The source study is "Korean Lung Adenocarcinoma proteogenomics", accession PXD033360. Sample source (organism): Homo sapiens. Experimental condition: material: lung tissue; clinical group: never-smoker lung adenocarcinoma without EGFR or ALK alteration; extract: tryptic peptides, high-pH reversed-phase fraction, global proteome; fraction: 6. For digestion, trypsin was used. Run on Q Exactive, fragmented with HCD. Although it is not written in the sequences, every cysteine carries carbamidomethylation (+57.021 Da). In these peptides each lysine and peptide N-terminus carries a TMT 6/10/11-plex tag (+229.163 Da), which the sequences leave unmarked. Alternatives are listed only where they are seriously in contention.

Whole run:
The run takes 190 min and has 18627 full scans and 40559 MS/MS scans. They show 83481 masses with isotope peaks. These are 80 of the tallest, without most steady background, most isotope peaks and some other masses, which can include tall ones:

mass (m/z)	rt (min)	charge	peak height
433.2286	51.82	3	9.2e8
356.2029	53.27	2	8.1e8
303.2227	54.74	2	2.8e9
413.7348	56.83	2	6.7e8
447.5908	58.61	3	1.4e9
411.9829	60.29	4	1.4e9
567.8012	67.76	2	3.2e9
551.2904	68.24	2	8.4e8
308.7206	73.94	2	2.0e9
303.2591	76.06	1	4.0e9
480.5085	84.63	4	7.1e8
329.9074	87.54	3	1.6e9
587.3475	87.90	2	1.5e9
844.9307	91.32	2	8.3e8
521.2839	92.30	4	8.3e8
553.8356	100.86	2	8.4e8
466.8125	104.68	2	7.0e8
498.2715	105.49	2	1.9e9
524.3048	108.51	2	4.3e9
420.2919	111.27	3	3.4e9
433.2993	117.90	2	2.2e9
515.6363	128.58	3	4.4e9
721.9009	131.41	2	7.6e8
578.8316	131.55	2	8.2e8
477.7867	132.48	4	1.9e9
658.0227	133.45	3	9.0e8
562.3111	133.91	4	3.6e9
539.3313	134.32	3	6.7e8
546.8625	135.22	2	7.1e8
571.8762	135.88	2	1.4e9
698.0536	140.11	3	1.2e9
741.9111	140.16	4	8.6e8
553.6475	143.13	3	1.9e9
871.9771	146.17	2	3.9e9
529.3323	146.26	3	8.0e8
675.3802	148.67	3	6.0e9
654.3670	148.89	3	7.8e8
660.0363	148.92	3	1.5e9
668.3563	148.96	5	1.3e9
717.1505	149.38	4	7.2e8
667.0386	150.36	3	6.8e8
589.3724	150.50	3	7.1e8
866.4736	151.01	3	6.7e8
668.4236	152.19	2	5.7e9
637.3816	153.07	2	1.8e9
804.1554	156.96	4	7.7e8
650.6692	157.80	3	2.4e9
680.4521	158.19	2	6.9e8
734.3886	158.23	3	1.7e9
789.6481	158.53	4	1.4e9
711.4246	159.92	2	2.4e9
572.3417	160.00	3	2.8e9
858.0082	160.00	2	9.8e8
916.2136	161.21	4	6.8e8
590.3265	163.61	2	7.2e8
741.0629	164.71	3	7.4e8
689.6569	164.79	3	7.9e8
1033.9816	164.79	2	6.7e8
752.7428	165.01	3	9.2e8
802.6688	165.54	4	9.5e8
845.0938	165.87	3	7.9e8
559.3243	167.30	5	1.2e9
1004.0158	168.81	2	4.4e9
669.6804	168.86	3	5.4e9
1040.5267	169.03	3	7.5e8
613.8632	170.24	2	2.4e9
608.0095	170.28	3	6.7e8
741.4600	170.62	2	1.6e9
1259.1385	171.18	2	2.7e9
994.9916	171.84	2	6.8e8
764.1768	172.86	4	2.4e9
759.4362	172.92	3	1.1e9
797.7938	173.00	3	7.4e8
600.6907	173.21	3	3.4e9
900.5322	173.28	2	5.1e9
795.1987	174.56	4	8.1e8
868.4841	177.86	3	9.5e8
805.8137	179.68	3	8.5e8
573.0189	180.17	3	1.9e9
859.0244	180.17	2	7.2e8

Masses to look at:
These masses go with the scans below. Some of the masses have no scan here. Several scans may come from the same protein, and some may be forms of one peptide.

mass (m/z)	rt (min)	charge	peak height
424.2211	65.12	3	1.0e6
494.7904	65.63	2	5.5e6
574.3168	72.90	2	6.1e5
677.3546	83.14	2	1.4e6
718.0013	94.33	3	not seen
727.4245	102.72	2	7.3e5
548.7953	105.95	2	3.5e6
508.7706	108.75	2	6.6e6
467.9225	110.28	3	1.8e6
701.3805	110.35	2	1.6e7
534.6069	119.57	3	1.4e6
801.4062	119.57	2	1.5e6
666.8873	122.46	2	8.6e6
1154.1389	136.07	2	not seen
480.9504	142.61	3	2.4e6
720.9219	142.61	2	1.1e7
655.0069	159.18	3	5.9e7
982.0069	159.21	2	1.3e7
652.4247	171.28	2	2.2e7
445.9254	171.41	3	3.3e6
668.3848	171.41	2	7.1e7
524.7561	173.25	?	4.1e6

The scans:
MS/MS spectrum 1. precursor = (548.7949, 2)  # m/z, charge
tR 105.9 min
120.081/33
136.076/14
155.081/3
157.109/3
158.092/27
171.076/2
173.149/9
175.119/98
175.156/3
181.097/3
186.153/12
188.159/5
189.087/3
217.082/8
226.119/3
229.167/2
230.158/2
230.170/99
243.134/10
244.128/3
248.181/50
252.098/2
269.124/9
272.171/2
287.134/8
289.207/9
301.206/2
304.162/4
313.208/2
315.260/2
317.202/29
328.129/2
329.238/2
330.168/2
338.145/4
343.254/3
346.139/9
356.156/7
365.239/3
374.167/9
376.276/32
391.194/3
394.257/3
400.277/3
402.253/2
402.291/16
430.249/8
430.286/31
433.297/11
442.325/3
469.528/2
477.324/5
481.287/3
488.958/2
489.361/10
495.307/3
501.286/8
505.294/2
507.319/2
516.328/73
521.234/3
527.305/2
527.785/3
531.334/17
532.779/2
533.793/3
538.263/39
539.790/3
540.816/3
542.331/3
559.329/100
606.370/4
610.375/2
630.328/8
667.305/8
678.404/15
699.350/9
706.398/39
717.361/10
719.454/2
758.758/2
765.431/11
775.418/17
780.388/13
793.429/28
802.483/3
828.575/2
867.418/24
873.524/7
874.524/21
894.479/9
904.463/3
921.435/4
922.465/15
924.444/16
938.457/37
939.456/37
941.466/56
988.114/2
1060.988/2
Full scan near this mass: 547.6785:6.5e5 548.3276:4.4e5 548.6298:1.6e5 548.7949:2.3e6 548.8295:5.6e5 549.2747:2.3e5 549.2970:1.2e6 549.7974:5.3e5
Rank 1: SLEFSER (99%)
Fragment assignments:
ion	m/z
b3	559.329
tag ion	230.170
y1	175.119
y4	538.263
b4	706.398
immonium F	120.081
b2	430.286
b1	317.202
b5	793.429
y1-NH3	158.092
b5-H2O	775.418
a3	531.334
a2	402.291
a4	678.404
b6	922.465
y6	780.388
a5	765.431
LE internal	243.134
a1	289.207
y3-NH3	374.167
a6	894.479
y5	667.305
y2-NH3	287.134
SE internal	217.082
y2	304.162
SE-CO internal	189.087
y4-NH3	521.234
y1-H2O	157.109
p-H2O++	539.790
y3	391.194
b6-H2O	904.463

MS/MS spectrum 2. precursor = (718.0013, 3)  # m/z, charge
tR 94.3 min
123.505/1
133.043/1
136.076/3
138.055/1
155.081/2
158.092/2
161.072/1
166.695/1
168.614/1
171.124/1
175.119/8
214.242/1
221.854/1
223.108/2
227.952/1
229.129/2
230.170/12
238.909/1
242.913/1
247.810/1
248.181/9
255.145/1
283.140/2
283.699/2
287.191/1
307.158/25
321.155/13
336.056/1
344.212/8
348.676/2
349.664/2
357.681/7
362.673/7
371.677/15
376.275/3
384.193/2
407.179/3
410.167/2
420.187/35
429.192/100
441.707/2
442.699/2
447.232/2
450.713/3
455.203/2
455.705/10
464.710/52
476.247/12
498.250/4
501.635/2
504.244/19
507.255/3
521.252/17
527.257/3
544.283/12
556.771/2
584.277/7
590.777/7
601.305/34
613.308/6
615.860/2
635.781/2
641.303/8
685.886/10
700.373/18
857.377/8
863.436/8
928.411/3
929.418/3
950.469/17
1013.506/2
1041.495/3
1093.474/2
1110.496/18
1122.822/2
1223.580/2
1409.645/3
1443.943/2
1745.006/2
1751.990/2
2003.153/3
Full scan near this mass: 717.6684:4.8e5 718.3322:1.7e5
Rank 1: GGCHTDALCSYVGPGQSR at M+1 (99%)
Fragment assignments:
ion	m/z
b6++	429.192
b7++	464.710
b6-H2O++	420.187
y6	601.305
b3	504.244
y7	700.373
y10	1110.496
b8++	521.252
y9	950.469
b5++	371.677
b4++	321.155
a3	476.247
y5	544.283
tag ion	230.170
b7-H2O++	455.705
y8	863.436
b6	857.377
y1	175.119
b4	641.303
b2	344.212
b5-H2O++	362.673
y6-NH3	584.277
a4	613.308
immonium Y	136.076
b7 isotope	929.418
b8	1041.495
y5-NH3	527.257
y13	1409.645
b7	928.411
y11	1223.580
b10-H2O++	635.781
y4	447.232
y10-NH3	1093.474
a8	1013.506
y1-NH3	158.092
GP internal	155.081
PGQ internal	283.140
b1	287.191
immonium C(cam)	133.043

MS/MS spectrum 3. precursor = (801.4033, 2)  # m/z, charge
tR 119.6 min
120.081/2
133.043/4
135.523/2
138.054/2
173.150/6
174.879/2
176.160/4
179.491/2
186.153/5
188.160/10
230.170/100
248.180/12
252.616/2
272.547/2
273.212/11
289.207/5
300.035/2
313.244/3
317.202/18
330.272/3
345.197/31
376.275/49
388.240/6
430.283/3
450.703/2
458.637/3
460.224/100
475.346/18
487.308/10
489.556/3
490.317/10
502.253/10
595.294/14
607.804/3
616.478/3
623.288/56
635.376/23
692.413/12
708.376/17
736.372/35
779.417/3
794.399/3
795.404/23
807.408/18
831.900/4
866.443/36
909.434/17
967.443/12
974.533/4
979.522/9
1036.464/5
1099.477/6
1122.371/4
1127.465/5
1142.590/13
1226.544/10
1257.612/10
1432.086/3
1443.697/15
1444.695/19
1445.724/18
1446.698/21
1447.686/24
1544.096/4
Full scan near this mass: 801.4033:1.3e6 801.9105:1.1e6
Rank 1: DDYIACCVK (99%)
Fragment assignments:
ion	m/z
tag ion	230.170
b2	460.224
b3	623.288
y1	376.275
y5	866.443
b4	736.372
b1	345.197
y4	795.404
y3	635.376
b5	807.408
y2	475.346
a1	317.202
a4	708.376
a3	595.294
y7	1142.590
b6	967.443
y8	1257.612
b8	1226.544
y6	979.522
a7	1099.477
b7	1127.465
immonium C(cam)	133.043
a5	779.417

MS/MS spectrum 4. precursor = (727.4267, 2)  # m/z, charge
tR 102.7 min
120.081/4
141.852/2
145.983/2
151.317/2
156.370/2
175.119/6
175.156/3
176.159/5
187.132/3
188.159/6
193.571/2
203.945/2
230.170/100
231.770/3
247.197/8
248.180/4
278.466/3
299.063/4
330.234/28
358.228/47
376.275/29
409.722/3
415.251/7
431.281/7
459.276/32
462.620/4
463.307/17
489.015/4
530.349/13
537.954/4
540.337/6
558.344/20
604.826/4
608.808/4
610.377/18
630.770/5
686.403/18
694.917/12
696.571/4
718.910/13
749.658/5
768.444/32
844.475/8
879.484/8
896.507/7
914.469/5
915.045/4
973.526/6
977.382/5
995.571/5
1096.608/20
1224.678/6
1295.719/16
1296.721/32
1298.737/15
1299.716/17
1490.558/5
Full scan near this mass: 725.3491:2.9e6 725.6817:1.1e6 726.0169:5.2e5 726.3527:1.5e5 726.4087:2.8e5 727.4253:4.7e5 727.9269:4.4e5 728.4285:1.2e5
Rank 1: QTVQGTFSK (99%)
Fragment assignments:
ion	m/z
tag ion	230.170
b1	358.228
y5	768.444
b2	459.276
y1	376.275
a1	330.234
b3	558.344
b4	686.403
y3	610.377
y2	463.307
p-NH3++	718.910
a3	530.349
y6-NH3	879.484
b6	844.475
a2	431.281
y6	896.507
b3-H2O	540.337
b7-H2O	973.526
y7	995.571
immonium F	120.081

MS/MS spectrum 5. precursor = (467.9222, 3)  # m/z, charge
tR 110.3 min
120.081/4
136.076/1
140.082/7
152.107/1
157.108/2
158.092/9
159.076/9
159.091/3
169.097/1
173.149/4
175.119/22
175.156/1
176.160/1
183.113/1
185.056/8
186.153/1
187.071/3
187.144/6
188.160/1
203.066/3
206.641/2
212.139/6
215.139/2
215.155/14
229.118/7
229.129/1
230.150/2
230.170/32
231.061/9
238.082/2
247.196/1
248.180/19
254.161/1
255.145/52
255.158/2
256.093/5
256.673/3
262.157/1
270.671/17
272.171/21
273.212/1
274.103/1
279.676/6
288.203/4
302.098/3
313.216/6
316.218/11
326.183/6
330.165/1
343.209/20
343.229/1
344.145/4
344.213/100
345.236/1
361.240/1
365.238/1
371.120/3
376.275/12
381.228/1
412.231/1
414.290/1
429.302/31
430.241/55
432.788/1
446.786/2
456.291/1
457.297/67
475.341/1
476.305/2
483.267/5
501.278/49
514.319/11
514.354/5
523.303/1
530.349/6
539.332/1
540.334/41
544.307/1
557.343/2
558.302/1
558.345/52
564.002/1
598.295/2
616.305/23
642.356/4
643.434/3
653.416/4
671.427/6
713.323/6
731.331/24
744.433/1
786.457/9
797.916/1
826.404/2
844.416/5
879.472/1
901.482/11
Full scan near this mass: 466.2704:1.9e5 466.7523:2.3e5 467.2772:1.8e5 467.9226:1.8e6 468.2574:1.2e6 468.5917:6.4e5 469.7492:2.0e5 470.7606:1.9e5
Rank 1: NITLDDASAPR (99%)
Fragment assignments:
ion	m/z
b1	344.213
b2	457.297
y4	430.241
y2-NH3	255.145
b3	558.345
y5	501.278
b3-H2O	540.334
tag ion	230.170
a2	429.302
y7	731.331
y6	616.305
y1	175.119
y2	272.171
y3	343.209
b6	901.482
a1	316.218
DD internal	231.061
y1-NH3	158.092
AS internal	159.076
b5	786.457
LD internal	229.118
b4	671.427
a3	530.349
y7-H2O	713.323
IT-CO internal	187.144
y3-NH3	326.183
y5-H2O	483.267
y8	844.416
DAS-H2O internal	256.093
b4-H2O	653.416
LDD internal	344.145
DD-CO internal	203.066
a4	643.434
DDA internal	302.098
DA internal	187.071
y8-H2O	826.404
IT internal	215.139
y1-H2O	157.108
y6-H2O	598.295
y4-H2O	412.231
DAS internal	274.103
y2-H2O	254.161
TLD internal	330.165
AP internal	169.097

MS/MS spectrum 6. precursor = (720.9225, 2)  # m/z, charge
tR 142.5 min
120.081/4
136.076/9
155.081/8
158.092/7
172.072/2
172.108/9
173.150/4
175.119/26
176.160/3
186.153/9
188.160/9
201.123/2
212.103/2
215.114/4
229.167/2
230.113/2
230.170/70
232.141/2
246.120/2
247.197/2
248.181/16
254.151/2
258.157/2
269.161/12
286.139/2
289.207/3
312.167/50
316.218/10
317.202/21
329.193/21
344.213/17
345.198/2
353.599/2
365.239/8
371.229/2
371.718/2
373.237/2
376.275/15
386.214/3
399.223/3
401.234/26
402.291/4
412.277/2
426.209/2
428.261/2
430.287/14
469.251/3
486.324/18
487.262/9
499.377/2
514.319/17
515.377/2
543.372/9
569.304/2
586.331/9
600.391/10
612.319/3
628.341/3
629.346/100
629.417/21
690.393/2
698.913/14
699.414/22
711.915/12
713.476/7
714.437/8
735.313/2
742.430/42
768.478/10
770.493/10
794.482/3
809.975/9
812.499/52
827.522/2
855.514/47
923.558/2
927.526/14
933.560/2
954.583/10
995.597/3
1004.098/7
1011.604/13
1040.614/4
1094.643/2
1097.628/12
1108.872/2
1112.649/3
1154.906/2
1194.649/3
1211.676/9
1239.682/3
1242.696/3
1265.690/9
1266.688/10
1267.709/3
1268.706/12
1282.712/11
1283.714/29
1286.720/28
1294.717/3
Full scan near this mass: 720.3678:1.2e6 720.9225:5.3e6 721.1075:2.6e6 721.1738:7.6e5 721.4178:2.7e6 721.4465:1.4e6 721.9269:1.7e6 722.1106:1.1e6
Rank 1: NGIDILVGTPGR (99%)
Fragment assignments:
ion	m/z
b4	629.346
tag ion	230.170
y8	812.499
y3-NH3	312.167
b6	855.514
b5	742.430
y1	175.119
b2	401.234
y7	699.414
y3	329.193
a3	486.324
b1	344.213
b3	514.319
y9	927.526
b8	1011.604
y11	1097.628
p-H2O++	711.915
b7	954.583
a1	316.218
y5	487.262
y6	586.331
a5	714.437
PG internal	155.081
y1-NH3	158.092
y2-NH3	215.114
y10	1040.614
b4-NH3	612.319
y5-H2O	469.251
GIDI internal	399.223
b9	1112.649
y8-H2O	794.482
a6	827.522
b9-H2O	1094.643
LVGT internal	371.229
y6-NH3	569.304
y2	232.141
a2	373.237
GID internal	286.139

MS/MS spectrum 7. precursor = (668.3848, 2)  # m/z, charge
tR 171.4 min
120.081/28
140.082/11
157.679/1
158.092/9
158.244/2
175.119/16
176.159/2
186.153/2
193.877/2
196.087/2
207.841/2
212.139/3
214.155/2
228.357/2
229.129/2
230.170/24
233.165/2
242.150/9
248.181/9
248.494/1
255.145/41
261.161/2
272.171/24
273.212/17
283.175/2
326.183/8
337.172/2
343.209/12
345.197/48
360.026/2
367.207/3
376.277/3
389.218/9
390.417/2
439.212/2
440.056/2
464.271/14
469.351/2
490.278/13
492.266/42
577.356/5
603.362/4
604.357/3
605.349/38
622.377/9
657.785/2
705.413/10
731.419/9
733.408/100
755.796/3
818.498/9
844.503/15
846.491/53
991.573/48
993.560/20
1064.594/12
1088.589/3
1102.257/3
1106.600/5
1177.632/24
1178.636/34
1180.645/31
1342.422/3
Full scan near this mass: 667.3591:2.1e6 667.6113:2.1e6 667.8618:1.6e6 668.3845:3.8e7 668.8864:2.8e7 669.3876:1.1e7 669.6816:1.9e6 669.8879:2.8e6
Rank 1: DFLQLFAPR (99%)
Fragment assignments:
ion	m/z
b4	733.408
b5	846.491
b1	345.197
y8	991.573
b2	492.266
y2-NH3	255.145
b3	605.349
immonium F	120.081
tag ion	230.170
y2	272.171
b6	993.560
y1	175.119
y7	844.503
a2	464.271
y4	490.278
y3	343.209
b7	1064.594
a4	705.413
y1-NH3	158.092
FLQ internal	389.218
a5	818.498
y6	731.419
LQ internal	242.150
y3-NH3	326.183
a3	577.356
y5	603.362
LQ-CO internal	214.155
FL-CO internal	233.165
FL internal	261.161

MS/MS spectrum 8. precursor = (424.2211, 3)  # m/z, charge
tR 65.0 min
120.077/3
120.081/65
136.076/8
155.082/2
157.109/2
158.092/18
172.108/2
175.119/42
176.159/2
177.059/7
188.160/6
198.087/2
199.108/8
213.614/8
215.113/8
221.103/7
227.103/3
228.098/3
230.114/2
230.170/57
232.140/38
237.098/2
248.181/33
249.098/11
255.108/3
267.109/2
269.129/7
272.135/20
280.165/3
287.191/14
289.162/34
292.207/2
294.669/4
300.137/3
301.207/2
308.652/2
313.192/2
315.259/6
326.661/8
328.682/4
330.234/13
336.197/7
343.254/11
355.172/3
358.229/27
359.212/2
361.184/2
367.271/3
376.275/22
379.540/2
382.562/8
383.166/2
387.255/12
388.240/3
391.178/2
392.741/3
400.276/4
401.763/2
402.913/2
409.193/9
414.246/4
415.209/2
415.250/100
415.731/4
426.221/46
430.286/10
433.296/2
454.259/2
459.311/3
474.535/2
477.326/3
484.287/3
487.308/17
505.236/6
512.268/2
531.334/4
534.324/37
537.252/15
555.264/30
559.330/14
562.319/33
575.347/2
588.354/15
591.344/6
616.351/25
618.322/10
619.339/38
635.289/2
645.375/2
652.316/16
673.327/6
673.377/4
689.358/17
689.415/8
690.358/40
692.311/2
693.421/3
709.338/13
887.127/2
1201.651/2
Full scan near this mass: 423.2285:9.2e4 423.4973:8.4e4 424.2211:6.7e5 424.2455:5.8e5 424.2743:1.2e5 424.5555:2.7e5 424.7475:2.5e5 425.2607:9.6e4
Rank 1: GAGFGPQ[+0.9840]HNR (99%)
Fragment assignments:
ion	m/z
b3	415.250
immonium F	120.081
tag ion	230.170
y3	426.221
y1	175.119
b5	619.339
a4	534.324
y2	289.162
b4	562.319
y4	555.264
b2	358.229
y2-NH3	272.135
y1-NH3	158.092
y5	652.316
y4-H2O	537.252
b1	287.191
y6	709.338
a2	330.234
a3	387.255
y3-NH3	409.193
PQ[+0.9840]-CO internal	199.108
y5++	326.661
y3++	213.614
a5	591.344
PQ[+0.9840] internal	227.103
y6++	355.172
GP internal	155.082
y1-H2O	157.109
y6-NH3	692.311
y5-NH3	635.289
Q[+0.9840]H internal	267.109

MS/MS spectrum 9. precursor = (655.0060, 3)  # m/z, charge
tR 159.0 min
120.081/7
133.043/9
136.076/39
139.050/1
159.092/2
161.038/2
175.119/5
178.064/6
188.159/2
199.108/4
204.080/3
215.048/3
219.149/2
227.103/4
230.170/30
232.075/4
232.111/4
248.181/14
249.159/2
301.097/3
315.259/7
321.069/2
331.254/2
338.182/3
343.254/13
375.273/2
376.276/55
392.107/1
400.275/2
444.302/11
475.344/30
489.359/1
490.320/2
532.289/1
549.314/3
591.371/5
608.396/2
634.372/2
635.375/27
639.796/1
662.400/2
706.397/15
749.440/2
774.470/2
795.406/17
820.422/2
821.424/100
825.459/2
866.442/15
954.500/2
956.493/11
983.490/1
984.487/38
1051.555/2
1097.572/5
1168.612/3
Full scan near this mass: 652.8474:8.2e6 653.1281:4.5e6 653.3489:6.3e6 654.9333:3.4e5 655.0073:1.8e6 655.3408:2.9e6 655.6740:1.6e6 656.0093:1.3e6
Against scan 3, the neutral mass is about 361.20 Da heavier. Recurring here: that scan's y1, y2, y3, y4 and y5. Moved by the same mass: scan 3's b1 to 706.397 (b4 here), b2 to 821.424 (b5 here), b3 to 984.487 (b6 here), b4 to 1097.572 (b7 here), b5 to 1168.612 (b8 here).
Rank 1: ITFDDYIACCVK (99%)
Fragment assignments:
ion	m/z
b5	821.424
y1	376.276
immonium Y	136.076
b6	984.487
tag ion	230.170
y2	475.344
y3	635.375
y4	795.406
y5	866.442
b4	706.397
b1	343.254
b2	444.302
a6	956.493
immonium C(cam)	133.043
a1	315.259
immonium F	120.081
b3	591.371
b7	1097.572
AC internal	232.075
AC-CO internal	204.080
b8	1168.612
CC internal	321.069
ACC internal	392.107

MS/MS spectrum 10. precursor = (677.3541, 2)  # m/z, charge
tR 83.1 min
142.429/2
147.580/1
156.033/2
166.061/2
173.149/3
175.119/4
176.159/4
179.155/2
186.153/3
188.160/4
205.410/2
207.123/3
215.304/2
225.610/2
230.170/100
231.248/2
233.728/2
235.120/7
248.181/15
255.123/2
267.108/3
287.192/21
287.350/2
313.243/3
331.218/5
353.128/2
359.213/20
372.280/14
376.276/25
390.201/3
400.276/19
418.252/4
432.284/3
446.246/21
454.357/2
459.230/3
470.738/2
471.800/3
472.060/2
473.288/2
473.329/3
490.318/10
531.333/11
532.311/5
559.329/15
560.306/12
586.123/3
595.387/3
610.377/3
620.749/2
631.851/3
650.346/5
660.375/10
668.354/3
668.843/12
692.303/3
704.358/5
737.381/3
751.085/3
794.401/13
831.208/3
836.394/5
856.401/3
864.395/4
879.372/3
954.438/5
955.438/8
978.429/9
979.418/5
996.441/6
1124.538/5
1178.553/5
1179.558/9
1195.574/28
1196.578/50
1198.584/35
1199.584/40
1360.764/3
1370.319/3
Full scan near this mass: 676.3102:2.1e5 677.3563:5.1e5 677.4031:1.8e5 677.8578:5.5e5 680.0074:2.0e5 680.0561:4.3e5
Rank 1: GLCGSCNK (99%)
Fragment assignments:
ion	m/z
tag ion	230.170
y1	376.276
b1	287.192
b2	400.276
a2	372.280
y5	794.401
b3	560.306
p-NH3++	668.843
y2	490.318
b7	978.429
y6	954.438
b5	704.358
a3	532.311
a6	836.394
y3	650.346
b6	864.395
y4	737.381
p-H2O++	668.354
y2-NH3	473.288

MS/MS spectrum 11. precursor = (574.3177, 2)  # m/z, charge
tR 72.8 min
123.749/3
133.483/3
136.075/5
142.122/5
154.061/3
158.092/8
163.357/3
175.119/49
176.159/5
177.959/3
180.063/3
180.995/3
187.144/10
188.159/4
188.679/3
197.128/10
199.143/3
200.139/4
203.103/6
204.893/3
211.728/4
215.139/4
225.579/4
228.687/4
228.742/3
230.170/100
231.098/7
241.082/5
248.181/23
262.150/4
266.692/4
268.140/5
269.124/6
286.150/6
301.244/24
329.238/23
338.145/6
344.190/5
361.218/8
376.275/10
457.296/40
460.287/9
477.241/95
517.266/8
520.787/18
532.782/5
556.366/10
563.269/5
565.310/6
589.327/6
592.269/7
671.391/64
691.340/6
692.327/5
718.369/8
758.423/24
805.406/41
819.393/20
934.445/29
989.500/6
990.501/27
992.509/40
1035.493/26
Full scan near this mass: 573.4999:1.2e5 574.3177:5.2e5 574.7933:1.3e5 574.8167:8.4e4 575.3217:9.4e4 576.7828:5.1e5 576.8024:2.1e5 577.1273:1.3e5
Rank 1: VQVDSSQR (99%)
Fragment assignments:
ion	m/z
tag ion	230.170
y4	477.241
b4	671.391
y1	175.119
b2	457.296
b5	758.423
a1	301.244
b1	329.238
y7	819.393
b3	556.366
y1-NH3	158.092
y5	592.269
y6	691.340
p-H2O++	565.310
y2-NH3	286.150

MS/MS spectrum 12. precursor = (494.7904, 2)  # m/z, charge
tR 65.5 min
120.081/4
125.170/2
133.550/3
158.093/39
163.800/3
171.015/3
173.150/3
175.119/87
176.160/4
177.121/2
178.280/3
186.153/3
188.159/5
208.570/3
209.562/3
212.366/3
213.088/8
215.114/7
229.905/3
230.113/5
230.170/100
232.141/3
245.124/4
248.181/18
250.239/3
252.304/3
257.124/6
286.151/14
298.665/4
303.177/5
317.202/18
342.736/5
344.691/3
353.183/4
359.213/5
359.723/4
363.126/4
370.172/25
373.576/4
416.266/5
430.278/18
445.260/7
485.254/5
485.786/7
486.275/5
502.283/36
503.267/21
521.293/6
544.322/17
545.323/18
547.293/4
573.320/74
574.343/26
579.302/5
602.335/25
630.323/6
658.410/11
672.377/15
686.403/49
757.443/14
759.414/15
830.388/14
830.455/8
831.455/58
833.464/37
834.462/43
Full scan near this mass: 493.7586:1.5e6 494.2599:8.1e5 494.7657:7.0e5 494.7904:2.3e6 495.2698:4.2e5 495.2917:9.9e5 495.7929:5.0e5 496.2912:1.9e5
Rank 1: SQGALAGR (99%)
Fragment assignments:
ion	m/z
tag ion	230.170
y1	175.119
b4	573.320
b5	686.403
y1-NH3	158.093
b3	502.283
b1	317.202
a4	545.323
y6	544.322
y7	672.377
b6	757.443
y3-NH3	286.151
a5	658.410
y2-NH3	215.114
p-H2O++	485.786
b2	445.260
QGA internal	257.124
b3-NH3	485.254
y3	303.177
y4	416.266
p-NH3++	486.275
y2	232.141

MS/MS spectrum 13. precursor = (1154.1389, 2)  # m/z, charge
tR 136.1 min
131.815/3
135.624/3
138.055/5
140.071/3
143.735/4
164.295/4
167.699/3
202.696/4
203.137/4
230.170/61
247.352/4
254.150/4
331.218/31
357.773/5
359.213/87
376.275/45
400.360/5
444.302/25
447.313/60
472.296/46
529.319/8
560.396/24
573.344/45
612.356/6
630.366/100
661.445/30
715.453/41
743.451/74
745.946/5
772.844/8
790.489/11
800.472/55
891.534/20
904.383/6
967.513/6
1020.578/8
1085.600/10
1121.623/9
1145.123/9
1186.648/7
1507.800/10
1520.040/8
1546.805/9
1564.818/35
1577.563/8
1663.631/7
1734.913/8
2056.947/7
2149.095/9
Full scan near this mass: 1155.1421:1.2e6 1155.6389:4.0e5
Rank 1: EITGIGPSTTTETETIAK (99%)
Fragment assignments:
ion	m/z
b4	630.366
b1	359.213
b5	743.451
tag ion	230.170
y2	447.313
b6	800.472
b2	472.296
b3	573.344
y1	376.275
a5	715.453
y13	1564.818
a1	331.218
y4	661.445
a2	444.302
y3	560.396
y6	891.534
y5	790.489
b9	1085.600
y12	1507.800
p-H2O++	1145.123
y8	1121.623
y13-H2O	1546.805
y7	1020.578
b10	1186.648
b4-H2O	612.356

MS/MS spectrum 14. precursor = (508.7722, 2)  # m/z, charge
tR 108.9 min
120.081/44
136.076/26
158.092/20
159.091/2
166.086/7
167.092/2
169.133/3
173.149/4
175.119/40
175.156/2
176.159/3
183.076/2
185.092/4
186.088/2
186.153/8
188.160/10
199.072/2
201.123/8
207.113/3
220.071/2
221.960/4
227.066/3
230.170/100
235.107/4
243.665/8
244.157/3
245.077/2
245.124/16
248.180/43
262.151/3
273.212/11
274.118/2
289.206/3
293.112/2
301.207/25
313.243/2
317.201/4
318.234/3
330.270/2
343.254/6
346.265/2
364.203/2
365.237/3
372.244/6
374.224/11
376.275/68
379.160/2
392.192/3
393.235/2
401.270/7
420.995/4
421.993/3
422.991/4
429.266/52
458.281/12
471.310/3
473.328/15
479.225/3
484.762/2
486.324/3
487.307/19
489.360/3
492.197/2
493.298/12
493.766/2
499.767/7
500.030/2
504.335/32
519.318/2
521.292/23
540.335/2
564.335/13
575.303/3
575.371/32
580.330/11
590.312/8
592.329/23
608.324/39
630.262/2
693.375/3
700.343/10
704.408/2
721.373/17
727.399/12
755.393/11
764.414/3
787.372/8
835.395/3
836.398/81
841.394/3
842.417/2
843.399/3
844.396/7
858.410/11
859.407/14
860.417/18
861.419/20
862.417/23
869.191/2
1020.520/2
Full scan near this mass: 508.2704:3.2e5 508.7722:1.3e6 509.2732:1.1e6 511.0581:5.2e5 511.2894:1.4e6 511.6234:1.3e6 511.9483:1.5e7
Rank 1: SGFSFSR (98%)
Fragment assignments:
ion	m/z
tag ion	230.170
immonium F	120.081
y1	175.119
b4	608.324
b3	521.292
y1-NH3	158.092
y2-NH3	245.124
a5	727.399
a3	493.298
b5	755.393
b2	374.224
a4	580.330
y6	700.343
b4-H2O	590.312
p-H2O++	499.767
b1	317.201
a1	289.206
y3-NH3	392.192
y2	262.151
y4-NH3	479.225
b6	842.417

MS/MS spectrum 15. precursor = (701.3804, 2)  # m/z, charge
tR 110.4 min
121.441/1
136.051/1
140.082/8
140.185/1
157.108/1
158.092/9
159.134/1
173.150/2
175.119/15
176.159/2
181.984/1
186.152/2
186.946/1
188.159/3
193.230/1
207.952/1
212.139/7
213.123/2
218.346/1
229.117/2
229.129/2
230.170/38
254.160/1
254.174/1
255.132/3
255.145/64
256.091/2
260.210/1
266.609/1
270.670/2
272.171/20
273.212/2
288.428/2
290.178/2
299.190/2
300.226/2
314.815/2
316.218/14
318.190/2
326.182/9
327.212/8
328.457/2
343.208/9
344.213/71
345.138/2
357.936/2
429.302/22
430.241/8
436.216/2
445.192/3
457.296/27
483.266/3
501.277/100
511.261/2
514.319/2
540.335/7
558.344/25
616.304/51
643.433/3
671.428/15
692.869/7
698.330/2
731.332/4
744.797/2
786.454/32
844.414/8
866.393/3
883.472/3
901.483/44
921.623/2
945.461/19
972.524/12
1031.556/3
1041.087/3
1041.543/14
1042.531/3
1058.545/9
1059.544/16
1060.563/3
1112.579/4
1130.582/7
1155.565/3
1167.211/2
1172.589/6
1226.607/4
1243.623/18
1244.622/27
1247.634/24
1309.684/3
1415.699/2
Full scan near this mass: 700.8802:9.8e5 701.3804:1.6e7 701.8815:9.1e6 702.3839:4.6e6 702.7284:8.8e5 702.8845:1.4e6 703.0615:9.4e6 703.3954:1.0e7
The same neutral mass as scan 5, in a different charge state and at about the same time. The peaks in common include that scan's y1, y2, y3, y4, y5, y6, y7 and y8.
Rank 1: NITLDDASAPR (99%)
Fragment assignments:
ion	m/z
y5	501.277
b1	344.213
y2-NH3	255.145
y6	616.304
b6	901.483
tag ion	230.170
b5	786.454
b2	457.296
b3	558.344
a2	429.302
y2	272.171
y9	945.461
b8	1059.544
b4	671.428
y1	175.119
b8-H2O	1041.543
a1	316.218
b7	972.524
y3-NH3	326.182
y3	343.208
y10	1058.545
y1-NH3	158.092
y8	844.414
y4	430.241
b9	1130.582
b3-H2O	540.335
p-NH3++	692.869
y7	731.332
b9-H2O	1112.579
b8-NH3	1042.531
a8	1031.556
y5-H2O	483.266
a4	643.433
b6-H2O	883.472
TLDD internal	445.192
LD internal	229.117
DASA internal	345.138
y2-H2O	254.160
y1-H2O	157.108

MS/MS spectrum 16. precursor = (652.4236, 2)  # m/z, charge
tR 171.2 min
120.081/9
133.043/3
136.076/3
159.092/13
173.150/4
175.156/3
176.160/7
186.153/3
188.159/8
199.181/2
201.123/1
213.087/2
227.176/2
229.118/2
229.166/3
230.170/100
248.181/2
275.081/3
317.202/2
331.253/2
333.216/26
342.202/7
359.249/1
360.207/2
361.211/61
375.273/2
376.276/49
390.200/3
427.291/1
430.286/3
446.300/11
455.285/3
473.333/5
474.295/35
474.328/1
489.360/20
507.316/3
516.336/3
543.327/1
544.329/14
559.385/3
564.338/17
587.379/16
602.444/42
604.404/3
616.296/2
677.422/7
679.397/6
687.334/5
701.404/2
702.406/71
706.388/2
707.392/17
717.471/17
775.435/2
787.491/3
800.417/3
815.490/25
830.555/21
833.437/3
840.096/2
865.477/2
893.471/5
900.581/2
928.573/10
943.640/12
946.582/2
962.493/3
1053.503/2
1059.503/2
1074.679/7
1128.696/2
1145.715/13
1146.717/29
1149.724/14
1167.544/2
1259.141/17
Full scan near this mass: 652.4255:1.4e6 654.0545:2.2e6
Rank 1: MILDLLK (80%) / MLLDILK (20%)
Fragment assignments (top candidate):
ion	m/z
tag ion	230.170
b4	702.406
b1	361.211
y1	376.276
y3	602.444
b2	474.295
a1	333.216
b5	815.490
y5	830.555
y2	489.360
y4	717.471
b3	587.379
y6	943.640
a2	446.300
b6	928.573
ILD internal	342.202
a5	787.491
ILDL internal	455.285
a3	559.385
IL-CO internal	199.181
IL internal	227.176
a6	900.581
LD internal	229.118
y1-NH3	359.249
LD-CO internal	201.123
Likely interfering peptide: SLNYWCNLLGMK, 3+, precursor 653.02. Ions: b2 430.286, y2 507.316, b3 544.329, y3 564.338, y4 677.422, b4 707.392, b5 893.471, b6 1053.503, b7 1167.544

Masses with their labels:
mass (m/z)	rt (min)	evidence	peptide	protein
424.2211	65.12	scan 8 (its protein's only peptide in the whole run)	GAGFGPQ[+0.9840]HNR	OCIAD2 (rests on one peptide)
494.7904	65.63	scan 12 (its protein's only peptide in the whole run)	SQGALAGR	REEP4 (rests on one peptide)
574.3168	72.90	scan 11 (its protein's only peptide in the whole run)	VQVDSSQR	CRIM1 (rests on one peptide)
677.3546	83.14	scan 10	GLCGSCNK	TGFB1I1
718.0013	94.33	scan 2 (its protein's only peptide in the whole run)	GGCHTDALCSYVGPGQSR at M+1	STAB1 (rests on one peptide)
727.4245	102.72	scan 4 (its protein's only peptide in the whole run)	QTVQGTFSK	C6orf132 (rests on one peptide)
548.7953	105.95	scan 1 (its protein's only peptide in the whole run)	SLEFSER	PRKAR2B (rests on one peptide)
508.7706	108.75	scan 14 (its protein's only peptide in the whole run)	SGFSFSR	STAB1 (rests on one peptide)
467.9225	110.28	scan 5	NITLDDASAPR	CSDE1
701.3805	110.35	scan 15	NITLDDASAPR	CSDE1
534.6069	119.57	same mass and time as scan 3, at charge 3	DDYIACCVK	SRI
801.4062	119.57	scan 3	DDYIACCVK	SRI
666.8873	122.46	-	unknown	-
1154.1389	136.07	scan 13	EITGIGPSTTTETETIAK	VPS26A
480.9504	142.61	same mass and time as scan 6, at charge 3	NGIDILVGTPGR	DDX21 (or a close relative)
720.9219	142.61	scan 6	NGIDILVGTPGR	DDX21 (or a close relative)
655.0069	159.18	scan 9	ITFDDYIACCVK	SRI
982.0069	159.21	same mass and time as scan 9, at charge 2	ITFDDYIACCVK	SRI
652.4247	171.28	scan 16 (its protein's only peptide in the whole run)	MILDLLK (I or L uncertain)	PDCD4 (or a close relative) (rests on one peptide)
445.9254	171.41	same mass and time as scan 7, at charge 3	DFLQLFAPR	TGFB1I1
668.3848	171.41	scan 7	DFLQLFAPR	TGFB1I1
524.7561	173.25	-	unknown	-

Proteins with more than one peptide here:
- Scans 2 and 14: 2 peptides of Stabilin-1 (STAB1, Q9NY15). These scans cover residues 914-931 and 1299-1305 of its 2570 residues.
- Scans 3 and 9: 2 peptides of Sorcin (SRI, P30626). These scans cover residues 154-165 of its 198 residues.
- Scans 7 and 10: 2 peptides of Transforming growth factor beta-1-induced transcript 1 protein (TGFB1I1, O43294). These scans cover residues 226-233 and 337-345 of its 461 residues.